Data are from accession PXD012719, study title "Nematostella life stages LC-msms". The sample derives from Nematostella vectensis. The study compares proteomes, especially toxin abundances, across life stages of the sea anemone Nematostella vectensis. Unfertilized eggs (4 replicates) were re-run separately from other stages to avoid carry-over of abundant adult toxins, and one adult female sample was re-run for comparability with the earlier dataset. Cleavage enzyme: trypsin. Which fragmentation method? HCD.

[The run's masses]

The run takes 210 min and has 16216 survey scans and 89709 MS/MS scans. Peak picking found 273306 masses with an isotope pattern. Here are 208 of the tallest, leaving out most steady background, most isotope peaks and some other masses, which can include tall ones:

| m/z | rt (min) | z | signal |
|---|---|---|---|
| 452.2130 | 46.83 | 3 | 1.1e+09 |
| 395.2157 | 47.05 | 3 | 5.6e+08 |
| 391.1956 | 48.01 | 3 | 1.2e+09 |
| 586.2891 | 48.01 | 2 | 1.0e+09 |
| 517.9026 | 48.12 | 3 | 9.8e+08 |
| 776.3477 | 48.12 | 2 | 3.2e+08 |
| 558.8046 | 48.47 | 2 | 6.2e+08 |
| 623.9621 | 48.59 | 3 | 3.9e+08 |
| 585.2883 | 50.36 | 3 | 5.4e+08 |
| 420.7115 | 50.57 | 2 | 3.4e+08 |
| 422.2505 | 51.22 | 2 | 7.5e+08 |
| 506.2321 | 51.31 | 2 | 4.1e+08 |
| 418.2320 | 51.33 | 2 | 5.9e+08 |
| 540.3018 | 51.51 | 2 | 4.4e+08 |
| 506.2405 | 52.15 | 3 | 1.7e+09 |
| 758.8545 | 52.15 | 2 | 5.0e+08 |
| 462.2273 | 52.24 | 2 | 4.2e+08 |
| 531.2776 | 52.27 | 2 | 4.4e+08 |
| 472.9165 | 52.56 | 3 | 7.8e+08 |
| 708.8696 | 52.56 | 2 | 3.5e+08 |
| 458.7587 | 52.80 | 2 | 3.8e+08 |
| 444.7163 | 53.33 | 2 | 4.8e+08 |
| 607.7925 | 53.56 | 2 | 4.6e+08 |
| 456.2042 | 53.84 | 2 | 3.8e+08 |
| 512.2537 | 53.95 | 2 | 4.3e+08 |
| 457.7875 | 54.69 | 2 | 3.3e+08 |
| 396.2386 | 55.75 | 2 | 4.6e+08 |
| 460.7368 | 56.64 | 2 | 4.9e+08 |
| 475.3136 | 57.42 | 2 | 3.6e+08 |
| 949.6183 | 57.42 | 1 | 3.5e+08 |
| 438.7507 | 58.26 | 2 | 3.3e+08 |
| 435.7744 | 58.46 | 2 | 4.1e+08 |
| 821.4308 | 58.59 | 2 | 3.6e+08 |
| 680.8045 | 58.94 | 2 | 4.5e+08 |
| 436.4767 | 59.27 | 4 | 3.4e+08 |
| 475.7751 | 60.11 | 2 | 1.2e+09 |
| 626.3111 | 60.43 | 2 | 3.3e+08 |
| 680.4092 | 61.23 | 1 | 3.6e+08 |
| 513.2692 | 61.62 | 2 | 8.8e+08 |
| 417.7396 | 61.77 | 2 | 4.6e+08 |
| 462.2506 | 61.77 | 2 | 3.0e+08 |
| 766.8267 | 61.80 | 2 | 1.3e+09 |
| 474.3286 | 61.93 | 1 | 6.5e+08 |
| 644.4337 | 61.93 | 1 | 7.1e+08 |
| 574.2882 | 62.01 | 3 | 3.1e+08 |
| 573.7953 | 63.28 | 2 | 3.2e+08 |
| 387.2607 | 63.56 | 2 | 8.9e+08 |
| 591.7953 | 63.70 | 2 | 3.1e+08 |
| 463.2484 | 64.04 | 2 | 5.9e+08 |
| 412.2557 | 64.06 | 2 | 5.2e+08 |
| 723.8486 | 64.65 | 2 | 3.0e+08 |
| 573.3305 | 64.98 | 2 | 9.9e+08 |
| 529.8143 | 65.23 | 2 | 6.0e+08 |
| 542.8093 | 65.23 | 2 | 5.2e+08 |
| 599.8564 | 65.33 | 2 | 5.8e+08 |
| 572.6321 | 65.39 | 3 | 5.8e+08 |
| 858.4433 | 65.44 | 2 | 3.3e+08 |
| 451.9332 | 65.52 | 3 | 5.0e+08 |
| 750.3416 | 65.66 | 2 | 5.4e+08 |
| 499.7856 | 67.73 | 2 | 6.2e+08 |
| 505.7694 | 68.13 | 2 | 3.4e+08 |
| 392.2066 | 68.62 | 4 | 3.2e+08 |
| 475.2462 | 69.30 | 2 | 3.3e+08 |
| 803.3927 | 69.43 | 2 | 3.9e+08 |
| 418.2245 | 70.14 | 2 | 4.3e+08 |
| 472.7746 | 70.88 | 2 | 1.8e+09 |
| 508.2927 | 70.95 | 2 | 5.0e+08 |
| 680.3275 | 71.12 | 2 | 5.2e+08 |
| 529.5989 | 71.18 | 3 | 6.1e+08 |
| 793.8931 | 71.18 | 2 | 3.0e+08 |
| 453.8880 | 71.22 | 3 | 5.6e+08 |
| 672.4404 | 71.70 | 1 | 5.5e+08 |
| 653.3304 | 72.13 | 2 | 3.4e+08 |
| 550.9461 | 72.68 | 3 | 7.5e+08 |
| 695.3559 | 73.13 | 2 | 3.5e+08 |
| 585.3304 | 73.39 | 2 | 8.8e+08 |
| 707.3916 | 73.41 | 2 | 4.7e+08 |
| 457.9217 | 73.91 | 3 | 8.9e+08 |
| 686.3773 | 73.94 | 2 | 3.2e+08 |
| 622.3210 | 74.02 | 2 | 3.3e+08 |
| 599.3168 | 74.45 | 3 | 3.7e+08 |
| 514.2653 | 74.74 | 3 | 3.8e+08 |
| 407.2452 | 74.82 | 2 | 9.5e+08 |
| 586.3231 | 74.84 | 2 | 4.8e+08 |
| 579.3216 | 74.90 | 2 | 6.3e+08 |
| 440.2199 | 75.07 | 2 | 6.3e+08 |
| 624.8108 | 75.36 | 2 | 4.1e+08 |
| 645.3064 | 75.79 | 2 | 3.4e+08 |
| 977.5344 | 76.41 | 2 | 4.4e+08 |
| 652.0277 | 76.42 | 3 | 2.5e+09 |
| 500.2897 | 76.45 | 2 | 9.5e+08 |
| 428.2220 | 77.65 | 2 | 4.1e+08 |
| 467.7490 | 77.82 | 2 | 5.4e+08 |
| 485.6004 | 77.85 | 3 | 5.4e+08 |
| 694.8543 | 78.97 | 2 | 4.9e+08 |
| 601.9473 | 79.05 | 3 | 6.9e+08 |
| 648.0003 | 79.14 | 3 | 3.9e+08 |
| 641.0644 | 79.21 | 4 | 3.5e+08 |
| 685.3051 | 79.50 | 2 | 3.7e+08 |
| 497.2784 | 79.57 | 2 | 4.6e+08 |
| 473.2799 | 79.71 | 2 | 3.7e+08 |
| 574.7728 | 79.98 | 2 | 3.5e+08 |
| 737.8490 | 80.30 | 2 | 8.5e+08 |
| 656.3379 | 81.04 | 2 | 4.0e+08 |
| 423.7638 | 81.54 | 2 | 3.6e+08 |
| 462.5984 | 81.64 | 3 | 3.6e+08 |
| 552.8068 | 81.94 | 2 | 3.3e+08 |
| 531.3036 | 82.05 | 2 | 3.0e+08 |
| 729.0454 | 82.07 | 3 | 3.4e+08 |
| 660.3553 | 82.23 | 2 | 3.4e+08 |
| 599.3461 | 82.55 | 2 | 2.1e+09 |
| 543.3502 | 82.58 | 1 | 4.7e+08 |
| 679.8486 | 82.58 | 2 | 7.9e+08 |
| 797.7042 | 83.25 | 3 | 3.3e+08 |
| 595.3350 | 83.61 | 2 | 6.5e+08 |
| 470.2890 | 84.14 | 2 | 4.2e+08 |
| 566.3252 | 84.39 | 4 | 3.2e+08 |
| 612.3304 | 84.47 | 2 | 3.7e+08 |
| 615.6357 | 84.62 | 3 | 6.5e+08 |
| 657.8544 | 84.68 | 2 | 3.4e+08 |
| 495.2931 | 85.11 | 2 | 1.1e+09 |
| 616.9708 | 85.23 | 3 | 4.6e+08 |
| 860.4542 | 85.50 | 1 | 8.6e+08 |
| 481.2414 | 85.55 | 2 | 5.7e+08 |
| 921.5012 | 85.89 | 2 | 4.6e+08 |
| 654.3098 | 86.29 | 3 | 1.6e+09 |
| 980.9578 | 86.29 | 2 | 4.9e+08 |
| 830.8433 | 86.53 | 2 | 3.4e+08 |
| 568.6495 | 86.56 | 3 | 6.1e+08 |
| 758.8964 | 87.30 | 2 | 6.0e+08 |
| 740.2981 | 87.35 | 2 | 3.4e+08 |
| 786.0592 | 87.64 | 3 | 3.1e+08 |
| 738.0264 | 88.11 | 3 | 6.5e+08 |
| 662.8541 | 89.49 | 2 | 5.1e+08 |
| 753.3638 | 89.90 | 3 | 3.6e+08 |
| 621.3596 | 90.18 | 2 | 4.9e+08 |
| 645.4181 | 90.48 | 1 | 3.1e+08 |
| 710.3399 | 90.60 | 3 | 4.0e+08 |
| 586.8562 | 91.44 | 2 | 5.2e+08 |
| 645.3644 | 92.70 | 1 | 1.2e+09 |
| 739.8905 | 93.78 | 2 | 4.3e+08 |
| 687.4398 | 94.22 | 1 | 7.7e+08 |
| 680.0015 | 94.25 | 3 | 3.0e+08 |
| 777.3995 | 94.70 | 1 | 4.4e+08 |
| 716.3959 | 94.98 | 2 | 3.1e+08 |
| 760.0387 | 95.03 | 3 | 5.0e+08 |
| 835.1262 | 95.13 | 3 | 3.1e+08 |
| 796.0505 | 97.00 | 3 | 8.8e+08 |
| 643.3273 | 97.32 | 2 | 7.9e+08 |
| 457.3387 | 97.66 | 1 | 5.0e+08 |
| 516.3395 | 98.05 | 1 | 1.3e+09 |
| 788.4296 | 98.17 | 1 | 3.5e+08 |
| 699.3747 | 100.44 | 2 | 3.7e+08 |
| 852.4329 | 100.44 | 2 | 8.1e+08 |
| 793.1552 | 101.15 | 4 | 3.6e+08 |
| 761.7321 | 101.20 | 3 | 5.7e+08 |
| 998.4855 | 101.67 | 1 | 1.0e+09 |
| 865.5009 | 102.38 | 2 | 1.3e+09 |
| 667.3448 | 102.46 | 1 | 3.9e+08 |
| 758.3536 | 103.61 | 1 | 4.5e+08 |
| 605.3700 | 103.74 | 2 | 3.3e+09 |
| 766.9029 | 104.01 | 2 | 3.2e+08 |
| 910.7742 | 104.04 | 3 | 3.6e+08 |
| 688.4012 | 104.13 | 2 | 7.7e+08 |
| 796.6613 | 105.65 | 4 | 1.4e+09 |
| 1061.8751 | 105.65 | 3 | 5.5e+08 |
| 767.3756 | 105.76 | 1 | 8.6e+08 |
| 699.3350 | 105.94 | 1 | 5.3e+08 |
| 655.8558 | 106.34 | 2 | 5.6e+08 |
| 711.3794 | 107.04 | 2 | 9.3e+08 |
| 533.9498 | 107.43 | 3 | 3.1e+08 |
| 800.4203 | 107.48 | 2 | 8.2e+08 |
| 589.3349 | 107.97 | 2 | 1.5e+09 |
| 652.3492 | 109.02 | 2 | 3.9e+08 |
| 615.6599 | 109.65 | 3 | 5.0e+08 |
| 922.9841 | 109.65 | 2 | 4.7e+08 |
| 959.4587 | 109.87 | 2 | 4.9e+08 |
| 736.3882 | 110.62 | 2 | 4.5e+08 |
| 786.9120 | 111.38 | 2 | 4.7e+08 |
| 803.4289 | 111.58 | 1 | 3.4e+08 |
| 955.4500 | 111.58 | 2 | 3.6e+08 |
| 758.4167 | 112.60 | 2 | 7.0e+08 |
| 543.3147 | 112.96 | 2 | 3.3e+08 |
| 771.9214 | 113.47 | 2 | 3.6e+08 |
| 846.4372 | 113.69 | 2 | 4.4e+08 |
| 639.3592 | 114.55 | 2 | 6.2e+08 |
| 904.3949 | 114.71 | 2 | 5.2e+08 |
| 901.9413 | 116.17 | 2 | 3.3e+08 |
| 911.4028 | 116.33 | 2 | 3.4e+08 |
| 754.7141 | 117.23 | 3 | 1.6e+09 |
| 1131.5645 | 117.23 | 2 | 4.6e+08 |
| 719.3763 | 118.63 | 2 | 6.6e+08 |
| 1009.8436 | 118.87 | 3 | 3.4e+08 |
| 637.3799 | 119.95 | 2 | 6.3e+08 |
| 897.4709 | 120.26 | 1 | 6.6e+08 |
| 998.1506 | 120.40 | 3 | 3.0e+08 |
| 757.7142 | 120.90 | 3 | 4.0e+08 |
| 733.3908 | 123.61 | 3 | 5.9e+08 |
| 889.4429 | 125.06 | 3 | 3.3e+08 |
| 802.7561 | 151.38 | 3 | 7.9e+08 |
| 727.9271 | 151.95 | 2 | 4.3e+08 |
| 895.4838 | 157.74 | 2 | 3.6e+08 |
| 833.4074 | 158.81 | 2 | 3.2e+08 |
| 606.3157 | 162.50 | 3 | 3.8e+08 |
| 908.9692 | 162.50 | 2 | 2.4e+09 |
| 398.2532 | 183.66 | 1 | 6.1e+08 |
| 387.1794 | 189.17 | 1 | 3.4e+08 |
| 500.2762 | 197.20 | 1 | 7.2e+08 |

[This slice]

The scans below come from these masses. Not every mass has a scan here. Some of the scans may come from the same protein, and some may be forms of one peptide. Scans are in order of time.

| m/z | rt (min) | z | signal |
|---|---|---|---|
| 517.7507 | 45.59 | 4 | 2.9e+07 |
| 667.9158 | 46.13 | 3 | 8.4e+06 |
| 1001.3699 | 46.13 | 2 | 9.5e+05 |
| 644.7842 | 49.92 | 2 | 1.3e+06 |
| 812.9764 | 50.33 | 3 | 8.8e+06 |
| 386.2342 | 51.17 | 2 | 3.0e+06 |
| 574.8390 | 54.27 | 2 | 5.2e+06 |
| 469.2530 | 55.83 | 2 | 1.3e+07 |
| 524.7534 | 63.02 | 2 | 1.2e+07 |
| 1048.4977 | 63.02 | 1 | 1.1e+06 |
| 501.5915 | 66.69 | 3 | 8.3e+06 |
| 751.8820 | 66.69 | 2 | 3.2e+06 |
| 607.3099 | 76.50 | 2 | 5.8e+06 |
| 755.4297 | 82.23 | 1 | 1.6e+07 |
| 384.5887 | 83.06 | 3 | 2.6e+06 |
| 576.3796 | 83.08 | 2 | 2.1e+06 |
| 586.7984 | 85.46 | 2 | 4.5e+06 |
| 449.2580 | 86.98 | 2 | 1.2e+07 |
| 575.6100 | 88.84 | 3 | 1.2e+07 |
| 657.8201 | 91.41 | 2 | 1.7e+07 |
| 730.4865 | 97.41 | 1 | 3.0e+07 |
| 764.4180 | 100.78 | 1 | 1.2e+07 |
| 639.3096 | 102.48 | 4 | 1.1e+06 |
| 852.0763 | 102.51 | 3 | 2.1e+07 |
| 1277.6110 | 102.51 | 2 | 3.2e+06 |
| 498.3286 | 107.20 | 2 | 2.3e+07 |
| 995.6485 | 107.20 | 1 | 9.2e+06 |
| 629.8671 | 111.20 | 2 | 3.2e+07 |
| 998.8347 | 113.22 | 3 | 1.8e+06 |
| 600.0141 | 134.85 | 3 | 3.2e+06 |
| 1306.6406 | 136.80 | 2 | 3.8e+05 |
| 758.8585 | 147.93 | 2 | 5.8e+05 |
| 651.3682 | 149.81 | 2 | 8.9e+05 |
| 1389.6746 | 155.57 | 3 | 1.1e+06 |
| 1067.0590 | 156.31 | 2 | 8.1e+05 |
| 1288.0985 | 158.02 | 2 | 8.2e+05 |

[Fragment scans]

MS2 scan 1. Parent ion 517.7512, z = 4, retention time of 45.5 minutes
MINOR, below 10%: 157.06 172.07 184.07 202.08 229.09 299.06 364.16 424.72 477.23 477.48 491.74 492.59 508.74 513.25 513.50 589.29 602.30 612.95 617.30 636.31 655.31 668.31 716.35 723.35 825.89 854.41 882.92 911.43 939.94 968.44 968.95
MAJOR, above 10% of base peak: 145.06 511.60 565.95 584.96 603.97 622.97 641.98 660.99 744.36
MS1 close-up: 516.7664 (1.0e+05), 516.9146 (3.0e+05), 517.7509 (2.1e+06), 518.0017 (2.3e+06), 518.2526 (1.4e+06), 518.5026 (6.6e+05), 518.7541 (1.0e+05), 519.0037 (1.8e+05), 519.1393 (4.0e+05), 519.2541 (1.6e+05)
Leading candidate: unassigned

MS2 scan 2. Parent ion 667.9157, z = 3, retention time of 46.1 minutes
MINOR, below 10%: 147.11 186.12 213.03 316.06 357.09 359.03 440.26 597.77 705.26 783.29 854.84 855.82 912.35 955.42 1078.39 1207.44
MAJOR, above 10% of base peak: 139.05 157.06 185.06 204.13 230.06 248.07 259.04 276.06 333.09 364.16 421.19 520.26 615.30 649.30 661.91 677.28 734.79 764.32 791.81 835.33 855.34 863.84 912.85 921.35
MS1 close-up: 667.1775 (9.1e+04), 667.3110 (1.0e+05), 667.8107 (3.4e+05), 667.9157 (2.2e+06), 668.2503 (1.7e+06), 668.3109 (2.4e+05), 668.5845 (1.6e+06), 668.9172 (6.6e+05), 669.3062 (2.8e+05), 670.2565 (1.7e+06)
Leading candidate: C[Carbamidomethyl]DGSNDC[Carbamidomethyl]RDGTDEVGC[Carbamidomethyl]GK
Confidence: near certain
Lower-ranked matches: nothing close
What each peak is:
m/z 147.11: y1
m/z 186.12: y2-H2O
m/z 204.13: y2
m/z 248.07: a2
m/z 276.06: b2
m/z 333.09: b3
m/z 364.16: y3
m/z 421.19: y4
m/z 520.26: y5
m/z 649.30: y6
m/z 661.91: prec-H2O^3+
m/z 677.28: y12^2+
m/z 734.79: y13^2+
m/z 764.32: y7
m/z 783.29: y14-NH3^2+
m/z 791.81: y14^2+
m/z 835.33: y15^2+
m/z 854.84: y16-H2O^2+
m/z 855.34: y16-NH3^2+
m/z 863.84: y16^2+
m/z 912.35: y17-H2O^2+
m/z 912.85: y17-NH3^2+
m/z 921.35: y17^2+

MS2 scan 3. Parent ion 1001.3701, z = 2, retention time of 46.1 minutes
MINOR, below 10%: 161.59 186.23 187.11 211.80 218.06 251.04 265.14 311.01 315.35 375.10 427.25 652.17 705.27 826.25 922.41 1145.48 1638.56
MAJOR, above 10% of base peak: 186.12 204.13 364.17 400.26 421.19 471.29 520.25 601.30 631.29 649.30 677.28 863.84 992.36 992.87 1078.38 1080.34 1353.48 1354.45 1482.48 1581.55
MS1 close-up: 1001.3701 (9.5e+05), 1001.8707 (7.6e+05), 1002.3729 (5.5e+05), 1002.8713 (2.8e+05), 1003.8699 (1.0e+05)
The same neutral mass as scan 2, at another charge and at about the same time. Shared peaks include scan 2's y2, y3, y4, y5, y6, y12^2+ and y16^2+.
Leading candidate: C[Carbamidomethyl]DGSNDC[Carbamidomethyl]RDGTDEVGC[Carbamidomethyl]GK
Confidence: very likely
Lower-ranked matches: nothing close
What each peak is:
m/z 186.12: y2-H2O
m/z 187.11: y2-NH3
m/z 204.13: y2
m/z 218.06: int. GC[Carbamidomethyl]
m/z 364.17: y3
m/z 421.19: y4
m/z 520.25: y5
m/z 631.29: y6-H2O
m/z 649.30: y6
m/z 677.28: y12^2+
m/z 863.84: y16^2+
m/z 992.36: prec-H2O^2+
m/z 992.87: prec-NH3^2+
m/z 1080.34: b9
m/z 1482.48: b13
m/z 1581.55: b14

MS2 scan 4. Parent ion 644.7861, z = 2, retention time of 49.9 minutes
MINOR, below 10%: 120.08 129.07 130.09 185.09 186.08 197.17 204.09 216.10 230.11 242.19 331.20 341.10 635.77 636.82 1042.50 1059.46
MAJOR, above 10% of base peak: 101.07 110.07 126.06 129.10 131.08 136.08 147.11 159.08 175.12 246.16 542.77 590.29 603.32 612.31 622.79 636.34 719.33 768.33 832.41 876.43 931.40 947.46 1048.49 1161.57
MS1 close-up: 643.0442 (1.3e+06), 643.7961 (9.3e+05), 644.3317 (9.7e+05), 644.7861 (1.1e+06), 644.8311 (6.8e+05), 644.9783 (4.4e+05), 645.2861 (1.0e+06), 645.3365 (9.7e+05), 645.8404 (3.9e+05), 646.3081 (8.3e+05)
Leading candidate: TGAGAYYC[Carbamidomethyl]NPSK
Confidence: near certain
Lower-ranked matches: nothing close
What each peak is:
m/z 129.10: y1-H2O
m/z 130.09: y1-NH3
m/z 131.08: a2
m/z 136.08: imm(Y)
m/z 147.11: y1
m/z 159.08: b2
m/z 230.11: b3
m/z 331.20: y3
m/z 635.77: prec-H2O^2+
m/z 768.33: y6
m/z 931.40: y7
m/z 1059.46: y9

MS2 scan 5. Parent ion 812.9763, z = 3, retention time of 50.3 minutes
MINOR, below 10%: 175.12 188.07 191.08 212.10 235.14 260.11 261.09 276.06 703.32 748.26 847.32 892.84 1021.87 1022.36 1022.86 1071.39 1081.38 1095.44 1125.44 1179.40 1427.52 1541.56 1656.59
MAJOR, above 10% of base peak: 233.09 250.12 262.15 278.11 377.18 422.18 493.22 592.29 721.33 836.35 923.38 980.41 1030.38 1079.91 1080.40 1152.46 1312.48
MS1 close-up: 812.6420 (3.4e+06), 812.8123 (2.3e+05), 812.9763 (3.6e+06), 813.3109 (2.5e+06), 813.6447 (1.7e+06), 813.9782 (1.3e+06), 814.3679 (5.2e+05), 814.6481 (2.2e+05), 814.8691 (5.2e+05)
Leading candidate: NYVC[Carbamidomethyl]DKDNDC[Carbamidomethyl]GDGSDEVAC[Carbamidomethyl]SR via the M+1 peak
Confidence: near certain
Lower-ranked matches: nothing close
What each peak is:
m/z 175.12: y1
m/z 250.12: a2
m/z 260.11: b2-H2O
m/z 261.09: b2-NH3
m/z 262.15: y2
m/z 276.06: int. C[Carbamidomethyl]D
m/z 278.11: b2
m/z 377.18: b3
m/z 422.18: y3
m/z 493.22: y4
m/z 592.29: y5
m/z 703.32: y6-H2O
m/z 721.33: y6
m/z 748.26: b13-H2O^2+
m/z 836.35: y7
m/z 892.84: y16^2+
m/z 923.38: y8
m/z 980.41: y9
m/z 1021.87: y18-NH3^2+
m/z 1030.38: y18^2+
m/z 1071.39: y19-NH3^2+
m/z 1079.91: y19^2+
m/z 1095.44: y10
m/z 1152.46: y11
m/z 1312.48: y12
m/z 1427.52: y13
m/z 1541.56: y14
m/z 1656.59: y15

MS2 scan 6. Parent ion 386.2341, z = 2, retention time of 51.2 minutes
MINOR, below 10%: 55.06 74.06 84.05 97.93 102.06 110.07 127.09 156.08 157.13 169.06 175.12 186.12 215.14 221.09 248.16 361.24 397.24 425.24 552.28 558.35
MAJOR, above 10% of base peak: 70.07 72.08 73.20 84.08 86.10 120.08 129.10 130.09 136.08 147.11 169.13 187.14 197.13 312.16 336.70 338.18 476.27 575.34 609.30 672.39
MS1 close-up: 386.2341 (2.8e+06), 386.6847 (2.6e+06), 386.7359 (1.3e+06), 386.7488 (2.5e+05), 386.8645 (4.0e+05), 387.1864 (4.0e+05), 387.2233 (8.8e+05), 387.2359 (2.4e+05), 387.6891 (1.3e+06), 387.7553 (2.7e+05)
Leading candidate: VPVDITK
Confidence: near certain
Lower-ranked matches: nothing close
What each peak is:
m/z 70.07: imm(P)
m/z 72.08: imm(V)
m/z 74.06: imm(T)
m/z 84.08: imm(K-NH3)
m/z 86.10: imm(L/I)
m/z 129.10: y1-H2O
m/z 130.09: y1-NH3
m/z 147.11: y1
m/z 169.13: a2
m/z 187.14: int. IT-CO
m/z 197.13: b2
m/z 215.14: int. IT
m/z 248.16: y2
m/z 312.16: int. PVD
m/z 336.70: y6^2+
m/z 361.24: y3
m/z 425.24: int. PVDI
m/z 476.27: y4
m/z 575.34: y5
m/z 672.39: y6

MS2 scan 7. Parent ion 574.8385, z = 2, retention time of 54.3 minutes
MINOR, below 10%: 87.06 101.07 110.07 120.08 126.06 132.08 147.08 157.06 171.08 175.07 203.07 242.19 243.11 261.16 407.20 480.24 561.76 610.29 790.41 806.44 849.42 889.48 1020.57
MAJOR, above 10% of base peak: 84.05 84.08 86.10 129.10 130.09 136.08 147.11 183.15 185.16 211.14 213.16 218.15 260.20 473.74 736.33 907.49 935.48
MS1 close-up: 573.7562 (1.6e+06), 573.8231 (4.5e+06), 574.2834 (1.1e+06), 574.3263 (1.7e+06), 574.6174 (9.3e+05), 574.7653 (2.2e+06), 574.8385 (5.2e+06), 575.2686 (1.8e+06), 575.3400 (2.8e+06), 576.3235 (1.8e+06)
Leading candidate: KLNAAEYVIK
Confidence: near certain
Lower-ranked matches: nothing close
What each peak is:
m/z 84.05: imm(E-H2O)
m/z 84.08: imm(K-NH3)
m/z 86.10: imm(L/I)
m/z 87.06: imm(N)
m/z 129.10: y1-H2O
m/z 130.09: y1-NH3
m/z 136.08: imm(Y)
m/z 147.11: y1
m/z 242.19: b2
m/z 260.20: y2
m/z 790.41: b7
m/z 889.48: b8
m/z 907.49: y8
m/z 1020.57: y9

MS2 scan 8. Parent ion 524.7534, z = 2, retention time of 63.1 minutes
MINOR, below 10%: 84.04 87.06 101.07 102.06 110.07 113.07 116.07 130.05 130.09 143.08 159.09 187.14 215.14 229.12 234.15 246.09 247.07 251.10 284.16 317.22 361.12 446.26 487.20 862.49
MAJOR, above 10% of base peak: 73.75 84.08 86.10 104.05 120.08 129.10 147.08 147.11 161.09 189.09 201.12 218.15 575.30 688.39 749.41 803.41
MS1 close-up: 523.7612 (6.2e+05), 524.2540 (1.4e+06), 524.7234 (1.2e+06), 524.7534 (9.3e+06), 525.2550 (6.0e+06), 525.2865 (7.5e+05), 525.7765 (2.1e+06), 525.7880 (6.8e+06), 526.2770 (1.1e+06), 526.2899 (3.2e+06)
Leading candidate: GGMDIEEVAK
Confidence: near certain
Lower-ranked matches: nothing close
What each peak is:
m/z 84.04: imm(E-H2O)
m/z 84.08: imm(K-NH3)
m/z 86.10: imm(L/I)
m/z 87.06: a2
m/z 102.06: imm(E)
m/z 104.05: imm(M)
m/z 129.10: y1-H2O
m/z 130.09: y1-NH3
m/z 147.11: y1
m/z 201.12: y2-NH3
m/z 218.15: y2
m/z 229.12: int. DI
m/z 246.09: b3
m/z 247.07: int. MD
m/z 317.22: y3
m/z 361.12: b4
m/z 446.26: y4
m/z 487.20: int. DIEE
m/z 575.30: y5
m/z 688.39: y6
m/z 803.41: y7

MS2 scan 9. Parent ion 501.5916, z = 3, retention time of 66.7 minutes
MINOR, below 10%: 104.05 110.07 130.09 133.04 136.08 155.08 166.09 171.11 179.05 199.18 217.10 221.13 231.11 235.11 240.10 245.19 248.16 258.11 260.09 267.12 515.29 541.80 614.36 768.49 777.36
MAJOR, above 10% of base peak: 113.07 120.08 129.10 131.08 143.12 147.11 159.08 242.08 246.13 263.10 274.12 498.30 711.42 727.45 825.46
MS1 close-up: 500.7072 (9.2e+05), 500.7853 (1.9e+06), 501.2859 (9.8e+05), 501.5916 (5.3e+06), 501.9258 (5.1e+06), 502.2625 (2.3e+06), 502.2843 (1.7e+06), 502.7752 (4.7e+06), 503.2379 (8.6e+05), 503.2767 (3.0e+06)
Leading candidate: GTFDSGLNGGVHLTK
Confidence: near certain
Lower-ranked matches: nothing close
What each peak is:
m/z 110.07: imm(H)
m/z 120.08: imm(F)
m/z 129.10: y1-H2O
m/z 130.09: y1-NH3
m/z 131.08: a2
m/z 143.12: int. GL-CO
m/z 147.11: y1
m/z 159.08: b2
m/z 171.11: int. GL
m/z 235.11: int. FD-CO
m/z 242.08: int. DSG-H2O
m/z 248.16: y2
m/z 260.09: int. DSG
m/z 263.10: int. FD
m/z 498.30: y4
m/z 541.80: y11^2+
m/z 711.42: y7
m/z 825.46: y8

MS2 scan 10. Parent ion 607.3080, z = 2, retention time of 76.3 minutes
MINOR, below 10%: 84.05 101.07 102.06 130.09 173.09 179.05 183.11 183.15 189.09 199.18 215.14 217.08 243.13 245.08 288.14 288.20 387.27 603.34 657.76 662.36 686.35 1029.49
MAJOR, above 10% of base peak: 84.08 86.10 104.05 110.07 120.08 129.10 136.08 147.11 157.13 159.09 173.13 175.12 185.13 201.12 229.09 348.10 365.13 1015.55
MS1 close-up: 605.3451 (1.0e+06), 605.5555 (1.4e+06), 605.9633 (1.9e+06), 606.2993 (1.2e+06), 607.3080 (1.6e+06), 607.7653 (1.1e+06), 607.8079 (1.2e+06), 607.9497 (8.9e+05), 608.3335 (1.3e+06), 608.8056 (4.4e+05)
Leading candidate: LADEVGYFTAK
Confidence: very likely
Lower-ranked matches: nothing close
What each peak is:
m/z 84.05: imm(E-H2O)
m/z 84.08: imm(K-NH3)
m/z 86.10: imm(L/I)
m/z 102.06: imm(E)
m/z 120.08: imm(F)
m/z 129.10: y1-H2O
m/z 130.09: y1-NH3
m/z 136.08: imm(Y)
m/z 147.11: y1
m/z 157.13: a2
m/z 173.09: int. TA
m/z 185.13: b2
m/z 201.12: y2-NH3
m/z 217.08: int. DE-CO
m/z 245.08: int. DE
m/z 686.35: y6
m/z 1029.49: y9

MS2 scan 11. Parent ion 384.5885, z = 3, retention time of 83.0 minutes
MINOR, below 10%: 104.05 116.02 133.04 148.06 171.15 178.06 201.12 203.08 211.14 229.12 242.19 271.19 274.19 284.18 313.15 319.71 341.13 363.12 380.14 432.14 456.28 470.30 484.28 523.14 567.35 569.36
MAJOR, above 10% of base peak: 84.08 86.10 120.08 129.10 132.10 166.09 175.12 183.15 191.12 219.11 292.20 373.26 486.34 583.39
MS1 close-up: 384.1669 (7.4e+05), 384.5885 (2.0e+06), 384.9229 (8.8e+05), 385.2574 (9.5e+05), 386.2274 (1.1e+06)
Leading candidate: LKLDVPIVVR
Confidence: near certain
Lower-ranked matches: nothing close
What each peak is:
m/z 84.08: imm(K-NH3)
m/z 86.10: imm(L/I)
m/z 175.12: y1
m/z 183.15: int. PI-CO
m/z 201.12: int. LD-CO
m/z 211.14: int. PI
m/z 229.12: int. LD
m/z 242.19: b2
m/z 274.19: y2
m/z 292.20: y5^2+
m/z 373.26: y3
m/z 456.28: int. KLDV
m/z 470.30: b4
m/z 486.34: y4
m/z 569.36: b5
m/z 583.39: y5

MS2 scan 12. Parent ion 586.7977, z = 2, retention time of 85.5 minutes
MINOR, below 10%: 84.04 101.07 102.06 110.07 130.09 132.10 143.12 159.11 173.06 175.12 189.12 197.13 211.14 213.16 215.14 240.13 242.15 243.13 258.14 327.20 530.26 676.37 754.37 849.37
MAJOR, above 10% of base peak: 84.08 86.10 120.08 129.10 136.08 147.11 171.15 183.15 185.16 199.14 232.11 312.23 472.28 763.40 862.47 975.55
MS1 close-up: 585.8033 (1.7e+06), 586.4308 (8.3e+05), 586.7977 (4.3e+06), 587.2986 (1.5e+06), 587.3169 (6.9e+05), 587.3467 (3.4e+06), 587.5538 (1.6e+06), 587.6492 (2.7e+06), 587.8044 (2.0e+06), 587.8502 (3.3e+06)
Leading candidate: IPLNWVC[Carbamidomethyl]DR
Confidence: toss-up
Lower-ranked matches: nothing close
What each peak is:
m/z 86.10: imm(L/I)
m/z 175.12: y1
m/z 183.15: a2
m/z 211.14: b2
m/z 530.26: y8^2+
m/z 849.37: y6

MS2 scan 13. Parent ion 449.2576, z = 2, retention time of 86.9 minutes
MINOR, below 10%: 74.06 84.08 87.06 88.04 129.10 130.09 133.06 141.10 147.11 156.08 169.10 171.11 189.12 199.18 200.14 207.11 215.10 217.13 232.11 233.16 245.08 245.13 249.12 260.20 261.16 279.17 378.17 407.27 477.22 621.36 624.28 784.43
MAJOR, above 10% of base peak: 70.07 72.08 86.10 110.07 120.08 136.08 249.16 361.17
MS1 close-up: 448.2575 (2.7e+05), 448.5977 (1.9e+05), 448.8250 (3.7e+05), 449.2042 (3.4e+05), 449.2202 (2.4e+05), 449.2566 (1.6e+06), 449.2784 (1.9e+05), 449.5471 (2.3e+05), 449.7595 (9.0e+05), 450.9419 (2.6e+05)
Leading candidate: LYDVFLK
Confidence: near certain
Lower-ranked matches: nothing close
What each peak is:
m/z 72.08: imm(V)
m/z 84.08: imm(K-NH3)
m/z 86.10: imm(L/I)
m/z 88.04: imm(D)
m/z 120.08: imm(F)
m/z 129.10: y1-H2O
m/z 130.09: y1-NH3
m/z 136.08: imm(Y)
m/z 147.11: y1
m/z 215.10: int. DV
m/z 233.16: int. FL-CO
m/z 249.16: a2
m/z 260.20: y2
m/z 261.16: int. FL
m/z 378.17: int. YDV
m/z 407.27: y3
m/z 621.36: y5
m/z 784.43: y6

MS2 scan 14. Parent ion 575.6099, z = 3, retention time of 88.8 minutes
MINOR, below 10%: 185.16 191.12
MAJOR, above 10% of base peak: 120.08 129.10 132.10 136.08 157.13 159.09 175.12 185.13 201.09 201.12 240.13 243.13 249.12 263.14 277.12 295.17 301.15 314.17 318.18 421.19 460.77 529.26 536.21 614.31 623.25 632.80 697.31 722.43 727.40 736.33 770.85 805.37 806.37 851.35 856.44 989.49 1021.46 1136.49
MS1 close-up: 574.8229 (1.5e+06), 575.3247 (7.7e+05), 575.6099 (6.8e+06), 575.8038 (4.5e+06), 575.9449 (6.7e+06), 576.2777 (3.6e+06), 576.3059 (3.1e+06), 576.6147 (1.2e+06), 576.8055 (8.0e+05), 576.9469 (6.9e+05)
Leading candidate: LAFEKDGLDISDMDR
Confidence: near certain
Lower-ranked matches: nothing close
What each peak is:
m/z 120.08: imm(F)
m/z 157.13: a2
m/z 175.12: y1
m/z 185.13: b2
m/z 201.12: int. IS
m/z 249.12: int. FE-CO
m/z 277.12: int. FE
m/z 421.19: y3
m/z 536.21: y4
m/z 623.25: y5
m/z 632.80: y11^2+
m/z 697.31: y12^2+
m/z 736.33: y6
m/z 770.85: y13^2+
m/z 806.37: y14^2+
m/z 851.35: y7
m/z 989.49: b9
m/z 1021.46: y9
m/z 1136.49: y10

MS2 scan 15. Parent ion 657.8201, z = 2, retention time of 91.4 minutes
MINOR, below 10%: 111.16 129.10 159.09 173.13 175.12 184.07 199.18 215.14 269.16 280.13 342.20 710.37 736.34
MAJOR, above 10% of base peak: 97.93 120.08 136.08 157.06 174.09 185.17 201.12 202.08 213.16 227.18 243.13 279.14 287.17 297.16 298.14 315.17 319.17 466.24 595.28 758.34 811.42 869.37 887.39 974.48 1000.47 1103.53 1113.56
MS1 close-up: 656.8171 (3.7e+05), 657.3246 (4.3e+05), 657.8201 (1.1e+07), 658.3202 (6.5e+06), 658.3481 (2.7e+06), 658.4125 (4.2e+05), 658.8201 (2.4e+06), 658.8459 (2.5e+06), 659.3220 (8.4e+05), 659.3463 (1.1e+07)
Leading candidate: NSLLEYEFGSR
Confidence: near certain
Lower-ranked matches: nothing close
What each peak is:
m/z 120.08: imm(F)
m/z 136.08: imm(Y)
m/z 173.13: int. SL-CO
m/z 174.09: a2
m/z 175.12: y1
m/z 184.07: b2-H2O
m/z 199.18: int. LL-CO
m/z 201.12: int. SL
m/z 202.08: b2
m/z 215.14: int. LE-CO
m/z 227.18: int. LL
m/z 243.13: int. LE
m/z 287.17: a3
m/z 297.16: b3-H2O
m/z 298.14: b3-NH3
m/z 315.17: b3
m/z 319.17: y3
m/z 466.24: y4
m/z 595.28: y5
m/z 758.34: y6
m/z 869.37: y7-H2O
m/z 887.39: y7
m/z 1000.47: y8
m/z 1113.56: y9

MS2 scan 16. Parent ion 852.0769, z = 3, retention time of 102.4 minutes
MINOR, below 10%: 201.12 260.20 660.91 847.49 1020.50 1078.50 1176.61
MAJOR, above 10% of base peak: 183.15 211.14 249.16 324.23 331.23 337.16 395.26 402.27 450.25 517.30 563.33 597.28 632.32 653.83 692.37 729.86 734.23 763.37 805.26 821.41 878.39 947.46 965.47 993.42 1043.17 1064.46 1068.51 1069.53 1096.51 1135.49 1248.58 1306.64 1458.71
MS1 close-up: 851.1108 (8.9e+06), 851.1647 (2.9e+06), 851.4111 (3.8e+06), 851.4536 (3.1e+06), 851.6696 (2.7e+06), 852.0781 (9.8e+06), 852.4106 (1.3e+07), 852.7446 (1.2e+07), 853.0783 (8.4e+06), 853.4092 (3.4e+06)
Leading candidate: AQHILEESGMPLIAADDMDDAAIK
Confidence: near certain
Lower-ranked matches: nothing close
What each peak is:
m/z 183.15: int. PL-CO
m/z 211.14: int. PL
m/z 260.20: y2
m/z 324.23: int. PLI
m/z 331.23: y3
m/z 337.16: b3
m/z 395.26: int. PLIA
m/z 402.27: y4
m/z 450.25: b4
m/z 517.30: y5
m/z 563.33: b5
m/z 597.28: b11^2+
m/z 632.32: y6
m/z 653.83: b12^2+
m/z 692.37: b6
m/z 729.86: y14^2+
m/z 763.37: y7
m/z 821.41: b7
m/z 878.39: y8
m/z 947.46: b9-H2O
m/z 965.47: b9
m/z 993.42: y9
m/z 1064.46: y10
m/z 1068.51: a10
m/z 1078.50: b10-H2O
m/z 1096.51: b10
m/z 1135.49: y11
m/z 1248.58: y12
m/z 1306.64: b12
m/z 1458.71: y14

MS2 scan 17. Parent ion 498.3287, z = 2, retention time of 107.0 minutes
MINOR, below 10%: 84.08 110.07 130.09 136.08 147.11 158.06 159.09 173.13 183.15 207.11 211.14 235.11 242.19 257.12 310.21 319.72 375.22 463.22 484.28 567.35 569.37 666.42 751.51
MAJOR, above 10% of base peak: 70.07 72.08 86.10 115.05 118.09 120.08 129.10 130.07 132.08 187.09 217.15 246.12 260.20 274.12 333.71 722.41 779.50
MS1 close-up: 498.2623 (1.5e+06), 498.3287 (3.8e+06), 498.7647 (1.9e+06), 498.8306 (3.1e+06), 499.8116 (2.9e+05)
Against scan 11, the neutral mass is about 156.10 Da lighter. The peaks in common include that scan's b2 and b5. Moved by the same mass: scan 11's y2 to 118.09 (y1 here), y3 to 217.15 (y2 here).
Leading candidate: LKLDVPIVV
Confidence: near certain
Lower-ranked matches: nothing close
What each peak is:
m/z 70.07: imm(P)
m/z 72.08: imm(V)
m/z 84.08: imm(K-NH3)
m/z 86.10: imm(L/I)
m/z 118.09: y1
m/z 183.15: int. PI-CO
m/z 211.14: int. PI
m/z 217.15: y2
m/z 242.19: b2
m/z 310.21: int. VPI
m/z 333.71: b6^2+
m/z 569.37: b5
m/z 666.42: b6
m/z 751.51: a7
m/z 779.50: b7

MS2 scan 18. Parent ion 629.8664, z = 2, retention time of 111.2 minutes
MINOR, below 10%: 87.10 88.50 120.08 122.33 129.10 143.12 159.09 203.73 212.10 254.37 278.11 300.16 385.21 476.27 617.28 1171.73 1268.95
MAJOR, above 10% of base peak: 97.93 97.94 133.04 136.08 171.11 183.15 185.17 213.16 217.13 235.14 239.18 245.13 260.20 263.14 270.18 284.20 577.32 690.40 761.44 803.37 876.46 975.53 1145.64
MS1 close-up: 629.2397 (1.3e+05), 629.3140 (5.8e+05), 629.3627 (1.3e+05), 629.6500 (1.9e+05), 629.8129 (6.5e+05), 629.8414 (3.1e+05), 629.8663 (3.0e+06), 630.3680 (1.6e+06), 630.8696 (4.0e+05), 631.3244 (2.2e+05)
Leading candidate: IGLVDAITTDLK
Confidence: near certain
Lower-ranked matches: nothing close
What each peak is:
m/z 129.10: y1-H2O
m/z 143.12: a2
m/z 171.11: b2
m/z 185.17: int. LV-CO
m/z 213.16: int. LV
m/z 260.20: y2
m/z 270.18: int. GLV
m/z 284.20: b3
m/z 300.16: int. DAI
m/z 385.21: int. GLVD
m/z 476.27: y4
m/z 577.32: y5
m/z 690.40: y6
m/z 761.44: y7
m/z 876.46: y8
m/z 975.53: y9
m/z 1145.64: y11

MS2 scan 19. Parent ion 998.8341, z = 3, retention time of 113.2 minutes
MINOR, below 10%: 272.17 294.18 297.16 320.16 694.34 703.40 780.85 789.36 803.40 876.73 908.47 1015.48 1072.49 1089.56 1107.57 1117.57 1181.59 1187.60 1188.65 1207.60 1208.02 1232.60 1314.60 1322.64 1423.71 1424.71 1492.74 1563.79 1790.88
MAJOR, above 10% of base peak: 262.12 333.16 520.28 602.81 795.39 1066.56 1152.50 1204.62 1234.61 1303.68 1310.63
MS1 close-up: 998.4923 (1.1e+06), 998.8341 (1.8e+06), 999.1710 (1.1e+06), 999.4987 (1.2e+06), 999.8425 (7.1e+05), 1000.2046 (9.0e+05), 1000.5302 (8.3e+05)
Leading candidate: FNAPDENGKESLQFLVPAQLTSSPEFK via the M+1 peak
Confidence: very likely
Lower-ranked matches: nothing close
What each peak is:
m/z 262.12: b2
m/z 294.18: y2
m/z 297.16: int. PAQ
m/z 333.16: b3
m/z 520.28: y4
m/z 602.81: y11^2+
m/z 694.34: y6
m/z 780.85: b14-NH3^2+
m/z 789.36: b14^2+
m/z 795.39: y7
m/z 908.47: y8
m/z 1066.56: y19-NH3^2+
m/z 1089.56: y10-H2O
m/z 1107.57: y10
m/z 1187.60: y11-NH3
m/z 1204.62: y11
m/z 1303.68: y12
m/z 1423.71: y26^2+

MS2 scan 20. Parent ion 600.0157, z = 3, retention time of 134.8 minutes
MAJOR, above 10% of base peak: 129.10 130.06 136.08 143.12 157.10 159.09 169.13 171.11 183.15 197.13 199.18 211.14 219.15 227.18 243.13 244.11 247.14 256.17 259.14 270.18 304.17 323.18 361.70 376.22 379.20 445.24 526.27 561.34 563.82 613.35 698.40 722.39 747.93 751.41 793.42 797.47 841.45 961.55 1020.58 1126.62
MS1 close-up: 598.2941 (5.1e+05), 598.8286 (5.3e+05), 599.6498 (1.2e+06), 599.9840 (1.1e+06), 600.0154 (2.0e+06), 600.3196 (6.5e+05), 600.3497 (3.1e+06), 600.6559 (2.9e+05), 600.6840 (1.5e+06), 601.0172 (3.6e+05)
Leading candidate: GVFVGLVSELVHGKPLF
Confidence: near certain
Lower-ranked matches: nothing close
What each peak is:
m/z 129.10: a2
m/z 157.10: b2
m/z 270.18: int. VGL
m/z 304.17: b3
m/z 323.18: int. HGK
m/z 376.22: y3
m/z 561.34: y5
m/z 563.82: y10^2+
m/z 613.35: y11^2+
m/z 698.40: y6
m/z 747.93: y14^2+
m/z 797.47: y7
m/z 1126.62: y10

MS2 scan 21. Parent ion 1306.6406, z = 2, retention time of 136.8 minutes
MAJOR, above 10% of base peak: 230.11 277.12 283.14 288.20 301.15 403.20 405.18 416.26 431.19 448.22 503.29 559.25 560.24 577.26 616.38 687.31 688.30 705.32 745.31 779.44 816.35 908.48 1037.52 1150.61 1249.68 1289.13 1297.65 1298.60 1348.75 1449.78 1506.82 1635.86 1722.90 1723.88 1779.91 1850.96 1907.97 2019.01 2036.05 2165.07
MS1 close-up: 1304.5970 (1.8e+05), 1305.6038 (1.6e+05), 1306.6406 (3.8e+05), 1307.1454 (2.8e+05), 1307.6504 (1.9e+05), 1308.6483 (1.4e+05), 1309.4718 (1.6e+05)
Leading candidate: QTAFEQGAGSEGTVVLEEYLSQLR
Confidence: near certain
Lower-ranked matches: nothing close
What each peak is:
m/z 230.11: b2
m/z 277.12: int. FE
m/z 283.14: b3-H2O
m/z 288.20: y2
m/z 301.15: b3
m/z 405.18: int. FEQ
m/z 416.26: y3
m/z 431.19: b4-NH3
m/z 448.22: b4
m/z 503.29: y4
m/z 559.25: b5-H2O
m/z 560.24: b5-NH3
m/z 577.26: b5
m/z 616.38: y5
m/z 687.31: b6-H2O
m/z 688.30: b6-NH3
m/z 705.32: b6
m/z 745.31: b7-NH3
m/z 779.44: y6
m/z 816.35: b8-NH3
m/z 908.48: y7
m/z 1037.52: y8
m/z 1150.61: y9
m/z 1249.68: y10
m/z 1297.65: prec-H2O^2+
m/z 1348.75: y11
m/z 1449.78: y12
m/z 1506.82: y13
m/z 1635.86: y14
m/z 1722.90: y15
m/z 1779.91: y16
m/z 1850.96: y17
m/z 1907.97: y18
m/z 2019.01: y19-NH3
m/z 2165.07: y20

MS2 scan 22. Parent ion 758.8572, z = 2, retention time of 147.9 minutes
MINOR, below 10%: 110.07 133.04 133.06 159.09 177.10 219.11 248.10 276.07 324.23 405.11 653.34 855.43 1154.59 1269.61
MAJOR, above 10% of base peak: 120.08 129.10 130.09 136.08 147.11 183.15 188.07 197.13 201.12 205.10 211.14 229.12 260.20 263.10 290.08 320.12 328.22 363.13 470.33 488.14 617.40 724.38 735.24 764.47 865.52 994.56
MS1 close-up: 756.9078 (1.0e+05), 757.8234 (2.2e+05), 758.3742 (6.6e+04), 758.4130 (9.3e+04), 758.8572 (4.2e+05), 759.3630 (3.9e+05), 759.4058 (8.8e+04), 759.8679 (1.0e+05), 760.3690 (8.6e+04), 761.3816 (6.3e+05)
Leading candidate: [Carbamyl]-GFDC[Carbamidomethyl]ETFFPILK
Confidence: very likely
Lower-ranked matches: nothing close
What each peak is:
m/z 120.08: imm(F)
m/z 129.10: y1-H2O
m/z 130.09: y1-NH3
m/z 133.04: imm(C(cam))
m/z 147.11: y1
m/z 183.15: int. PI-CO
m/z 211.14: int. PI
m/z 248.10: b2
m/z 260.20: y2
m/z 263.10: int. FD
m/z 276.07: int. DC[Carbamidomethyl]
m/z 290.08: int. C[Carbamidomethyl]E
m/z 324.23: int. PIL
m/z 363.13: b3
m/z 405.11: int. DC[Carbamidomethyl]E
m/z 470.33: y4
m/z 617.40: y5
m/z 735.24: b6-H2O
m/z 764.47: y6
m/z 865.52: y7
m/z 994.56: y8
m/z 1154.59: y9
m/z 1269.61: y10

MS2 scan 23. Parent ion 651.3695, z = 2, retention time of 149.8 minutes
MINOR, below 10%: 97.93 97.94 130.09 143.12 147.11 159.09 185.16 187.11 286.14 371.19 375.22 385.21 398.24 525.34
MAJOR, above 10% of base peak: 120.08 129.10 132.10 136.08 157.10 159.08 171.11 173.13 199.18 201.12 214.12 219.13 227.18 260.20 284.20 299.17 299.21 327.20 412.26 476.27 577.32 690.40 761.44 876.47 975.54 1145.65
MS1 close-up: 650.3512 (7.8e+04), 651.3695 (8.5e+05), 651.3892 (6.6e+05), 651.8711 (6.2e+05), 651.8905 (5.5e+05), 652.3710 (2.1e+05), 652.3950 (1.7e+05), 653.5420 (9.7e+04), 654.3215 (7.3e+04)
Against scan 18, this peptide measures about 43.01 Da heavier. Recurring here: scan 18's y2, y4, y5, y6, y7, y8, y9 and y11. Moved by the same mass: scan 18's b2 to 214.12, b3 to 327.20.
Leading candidate: [Carbamyl]-IGLVDAITTDLK
Confidence: very likely
Lower-ranked matches: nothing close
What each peak is:
m/z 129.10: a1
m/z 130.09: y1-NH3
m/z 143.12: int. GL-CO
m/z 147.11: y1
m/z 157.10: b1
m/z 171.11: int. GL
m/z 214.12: b2
m/z 260.20: y2
m/z 286.14: int. VDA
m/z 299.21: a3
m/z 327.20: b3
m/z 375.22: y3
m/z 385.21: int. GLVD
m/z 476.27: y4
m/z 577.32: y5
m/z 690.40: y6
m/z 761.44: y7
m/z 876.47: y8
m/z 975.54: y9
m/z 1145.65: y11

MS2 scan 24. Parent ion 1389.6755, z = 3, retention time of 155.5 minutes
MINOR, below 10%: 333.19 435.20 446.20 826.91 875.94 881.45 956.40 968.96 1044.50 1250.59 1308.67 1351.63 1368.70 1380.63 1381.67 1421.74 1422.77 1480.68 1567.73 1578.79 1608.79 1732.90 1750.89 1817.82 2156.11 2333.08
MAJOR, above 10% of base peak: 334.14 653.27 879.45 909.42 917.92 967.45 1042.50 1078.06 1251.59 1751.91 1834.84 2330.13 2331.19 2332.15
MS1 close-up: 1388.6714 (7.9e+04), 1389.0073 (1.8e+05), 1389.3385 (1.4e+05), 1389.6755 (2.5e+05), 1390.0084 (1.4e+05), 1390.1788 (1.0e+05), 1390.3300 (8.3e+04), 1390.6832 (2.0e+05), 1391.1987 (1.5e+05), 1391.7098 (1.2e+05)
Leading candidate: TLEETGVLHQSLIDDVFGEFVPGNSQTQQDLLSMMER via the M+3 peak
Confidence: very likely
Lower-ranked matches: nothing close
What each peak is:
m/z 334.14: int. FGE
m/z 435.20: y3
m/z 653.27: y5
m/z 875.94: b16^2+
m/z 879.45: y7
m/z 909.42: y16-NH3^2+
m/z 917.92: y16^2+
m/z 967.45: y17^2+
m/z 1042.50: b19^2+
m/z 1250.59: y10
m/z 1251.59: y10 isotope
m/z 1308.67: b12
m/z 1351.63: y11
m/z 1421.74: b13
m/z 1732.90: b16-H2O
m/z 1750.89: b16
m/z 1817.82: y16-NH3
m/z 1834.84: y16
m/z 2330.13: b21

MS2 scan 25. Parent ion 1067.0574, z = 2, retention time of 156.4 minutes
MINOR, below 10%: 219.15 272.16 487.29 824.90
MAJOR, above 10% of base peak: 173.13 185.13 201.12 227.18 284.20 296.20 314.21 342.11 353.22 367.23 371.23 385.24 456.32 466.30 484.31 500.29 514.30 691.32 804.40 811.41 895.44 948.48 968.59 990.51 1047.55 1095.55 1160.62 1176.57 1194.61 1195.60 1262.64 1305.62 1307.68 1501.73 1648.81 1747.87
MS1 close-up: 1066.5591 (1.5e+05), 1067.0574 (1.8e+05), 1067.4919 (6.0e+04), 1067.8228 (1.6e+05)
Leading candidate: SLLAVFPVEADSVLHVLC[Carbamidomethyl]Y via the M+1 peak
Confidence: near certain
Lower-ranked matches: nothing close
What each peak is:
m/z 173.13: a2
m/z 185.13: int. LA
m/z 201.12: b2
m/z 227.18: int. LL
m/z 284.20: int. LAV
m/z 296.20: b3-H2O
m/z 314.21: b3
m/z 342.11: y2
m/z 367.23: b4-H2O
m/z 385.24: b4
m/z 456.32: a5
m/z 466.30: b5-H2O
m/z 484.31: b5
m/z 691.32: y5
m/z 804.40: y6
m/z 824.90: y14^2+
m/z 990.51: y8
m/z 1176.57: y10
m/z 1305.62: y11
m/z 1501.73: y13
m/z 1648.81: y14
m/z 1747.87: y15

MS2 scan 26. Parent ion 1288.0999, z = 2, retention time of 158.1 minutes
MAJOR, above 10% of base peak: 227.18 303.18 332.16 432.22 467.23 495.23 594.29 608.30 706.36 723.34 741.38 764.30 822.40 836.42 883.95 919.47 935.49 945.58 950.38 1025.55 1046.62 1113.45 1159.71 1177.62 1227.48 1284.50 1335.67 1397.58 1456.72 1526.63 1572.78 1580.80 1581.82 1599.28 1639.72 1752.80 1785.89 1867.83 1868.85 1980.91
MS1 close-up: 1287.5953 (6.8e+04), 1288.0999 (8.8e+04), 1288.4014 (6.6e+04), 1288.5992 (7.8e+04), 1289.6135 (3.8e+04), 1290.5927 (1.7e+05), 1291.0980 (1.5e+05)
Leading candidate: VPSFYLDILEIGNYWGC[Carbamidomethyl]DEGAR via the M+1 peak
Confidence: very likely
Lower-ranked matches: nothing close
What each peak is:
m/z 227.18: int. IL
m/z 303.18: y3
m/z 332.16: int. PSF
m/z 432.22: y4
m/z 495.23: int. PSFY
m/z 594.29: b5
m/z 608.30: int. PSFYL
m/z 723.34: int. PSFYLD
m/z 764.30: y7
m/z 822.40: b7
m/z 935.49: b8
m/z 950.38: y8
m/z 1113.45: y9
m/z 1177.62: b10
m/z 1227.48: y10
m/z 1284.50: y11
m/z 1397.58: y12
m/z 1526.63: y13
m/z 1639.72: y14
m/z 1752.80: y15
m/z 1867.83: y16
m/z 1980.91: y17

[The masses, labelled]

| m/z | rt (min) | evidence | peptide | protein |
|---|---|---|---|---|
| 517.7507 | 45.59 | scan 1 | unassigned | - |
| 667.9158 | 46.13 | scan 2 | C[Carbamidomethyl]DGSNDC[Carbamidomethyl]RDGTDEVGC[Carbamidomethyl]GK | Uncharacterized protein (A7S6X5) |
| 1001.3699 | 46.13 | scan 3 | C[Carbamidomethyl]DGSNDC[Carbamidomethyl]RDGTDEVGC[Carbamidomethyl]GK | Uncharacterized protein (A7S6X5) |
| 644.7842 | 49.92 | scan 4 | TGAGAYYC[Carbamidomethyl]NPSK | Uncharacterized protein (A7S0N9) |
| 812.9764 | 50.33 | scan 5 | NYVC[Carbamidomethyl]DKDNDC[Carbamidomethyl]GDGSDEVAC[Carbamidomethyl]SR via the M+1 peak | Uncharacterized protein (A7S6X5) |
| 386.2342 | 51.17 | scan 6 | VPVDITK | Succinate--CoA ligase [GDP-forming] subunit beta, mitochondrial (A7RX31) |
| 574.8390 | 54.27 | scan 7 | KLNAAEYVIK | Succinate--CoA ligase [GDP-forming] subunit beta, mitochondrial (A7RX31) |
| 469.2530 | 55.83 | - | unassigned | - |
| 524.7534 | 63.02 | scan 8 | GGMDIEEVAK | Succinate--CoA ligase [GDP-forming] subunit beta, mitochondrial (A7RX31) |
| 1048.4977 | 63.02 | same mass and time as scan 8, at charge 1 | GGMDIEEVAK | Succinate--CoA ligase [GDP-forming] subunit beta, mitochondrial (A7RX31) |
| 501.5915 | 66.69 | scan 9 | GTFDSGLNGGVHLTK | Succinate--CoA ligase [GDP-forming] subunit beta, mitochondrial (A7RX31) |
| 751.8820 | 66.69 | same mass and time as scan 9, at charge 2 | GTFDSGLNGGVHLTK | Succinate--CoA ligase [GDP-forming] subunit beta, mitochondrial (A7RX31) |
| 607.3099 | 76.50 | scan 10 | LADEVGYFTAK | Succinate--CoA ligase [GDP-forming] subunit beta, mitochondrial (A7RX31) |
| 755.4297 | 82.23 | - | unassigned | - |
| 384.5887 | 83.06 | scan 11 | LKLDVPIVVR | Succinate--CoA ligase [GDP-forming] subunit beta, mitochondrial (A7RX31) |
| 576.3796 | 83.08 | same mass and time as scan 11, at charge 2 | LKLDVPIVVR | Succinate--CoA ligase [GDP-forming] subunit beta, mitochondrial (A7RX31) |
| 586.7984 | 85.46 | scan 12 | IPLNWVC[Carbamidomethyl]DR (uncertain) | Uncharacterized protein (A7S6X5), if the peptide is right |
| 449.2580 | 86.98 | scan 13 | LYDVFLK | Succinate--CoA ligase [GDP-forming] subunit beta, mitochondrial (A7RX31) |
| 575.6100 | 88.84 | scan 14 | LAFEKDGLDISDMDR | Septin-type G domain-containing protein (A7RTI7) |
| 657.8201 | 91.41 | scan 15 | NSLLEYEFGSR | Septin-type G domain-containing protein (A7RTI7) |
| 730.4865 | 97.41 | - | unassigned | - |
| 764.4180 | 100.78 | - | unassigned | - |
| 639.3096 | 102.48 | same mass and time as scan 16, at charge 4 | AQHILEESGMPLIAADDMDDAAIK | Succinate--CoA ligase [GDP-forming] subunit beta, mitochondrial (A7RX31) |
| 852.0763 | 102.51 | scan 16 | AQHILEESGMPLIAADDMDDAAIK | Succinate--CoA ligase [GDP-forming] subunit beta, mitochondrial (A7RX31) |
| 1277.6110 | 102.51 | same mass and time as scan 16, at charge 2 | AQHILEESGMPLIAADDMDDAAIK | Succinate--CoA ligase [GDP-forming] subunit beta, mitochondrial (A7RX31) |
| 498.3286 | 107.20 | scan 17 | LKLDVPIVV | Succinate--CoA ligase [GDP-forming] subunit beta, mitochondrial (A7RX31) |
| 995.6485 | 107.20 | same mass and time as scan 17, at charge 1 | LKLDVPIVV | Succinate--CoA ligase [GDP-forming] subunit beta, mitochondrial (A7RX31) |
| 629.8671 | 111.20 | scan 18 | IGLVDAITTDLK | Peptidase S49 domain-containing protein (A7SVI5) |
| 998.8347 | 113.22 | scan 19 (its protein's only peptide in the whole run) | FNAPDENGKESLQFLVPAQLTSSPEFK via the M+1 peak | Death domain-containing protein (A7T1T0) (rests on one peptide) |
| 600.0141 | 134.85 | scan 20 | GVFVGLVSELVHGKPLF | Uncharacterized protein (A7S0N9) |
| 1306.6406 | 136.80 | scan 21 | QTAFEQGAGSEGTVVLEEYLSQLR | Septin-type G domain-containing protein (A7RTI7) |
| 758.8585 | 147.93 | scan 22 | [Carbamyl]-GFDC[Carbamidomethyl]ETFFPILK | Uncharacterized protein (A7S0N9) |
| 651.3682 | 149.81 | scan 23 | [Carbamyl]-IGLVDAITTDLK | Peptidase S49 domain-containing protein (A7SVI5) |
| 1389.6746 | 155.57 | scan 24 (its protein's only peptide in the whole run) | TLEETGVLHQSLIDDVFGEFVPGNSQTQQDLLSMMER via the M+3 peak | Death domain-containing protein (A7T1T0) (rests on one peptide) |
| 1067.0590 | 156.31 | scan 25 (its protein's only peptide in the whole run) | SLLAVFPVEADSVLHVLC[Carbamidomethyl]Y via the M+1 peak | Uncharacterized protein (A7T4Y7) (rests on one peptide) |
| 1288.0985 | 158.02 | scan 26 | VPSFYLDILEIGNYWGC[Carbamidomethyl]DEGAR via the M+1 peak | - |

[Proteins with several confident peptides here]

- Scans 2, 3 and 5: 2 peptides of Uncharacterized protein (NEMVEDRAFT_v1g107027, A7S6X5). These scans cover residues 8-25 and 42-62 of its 177 residues. Scan 12 may belong here too.
- Scans 4, 20 and 22: 3 peptides of Uncharacterized protein (NEMVEDRAFT_v1g232537, A7S0N9). These scans cover residues 2-13, 72-83 and 147-163 of its 163 residues.
- Scans 6, 7, 8, 9, 10, 11, 13, 16 and 17: 9 peptides of Succinate--CoA ligase [GDP-forming] subunit beta, mitochondrial (NEMVEDRAFT_v1g163681, A7RX31). These scans cover residues 78-87, 98-123, 177-186, 195-201, 232-238, 387-396 and 405-428 of its 435 residues.
- Scans 14, 15 and 21: 3 peptides of Septin-type G domain-containing protein (NEMVEDRAFT_v1g240575, A7RTI7). These scans cover residues 101-111, 115-129 and 159-182 of its 439 residues.
- Scans 19 and 24: 2 peptides of Death domain-containing protein (NEMVEDRAFT_v1g248545, A7T1T0). These scans cover residues 889-925 and 932-958 of its 1363 residues.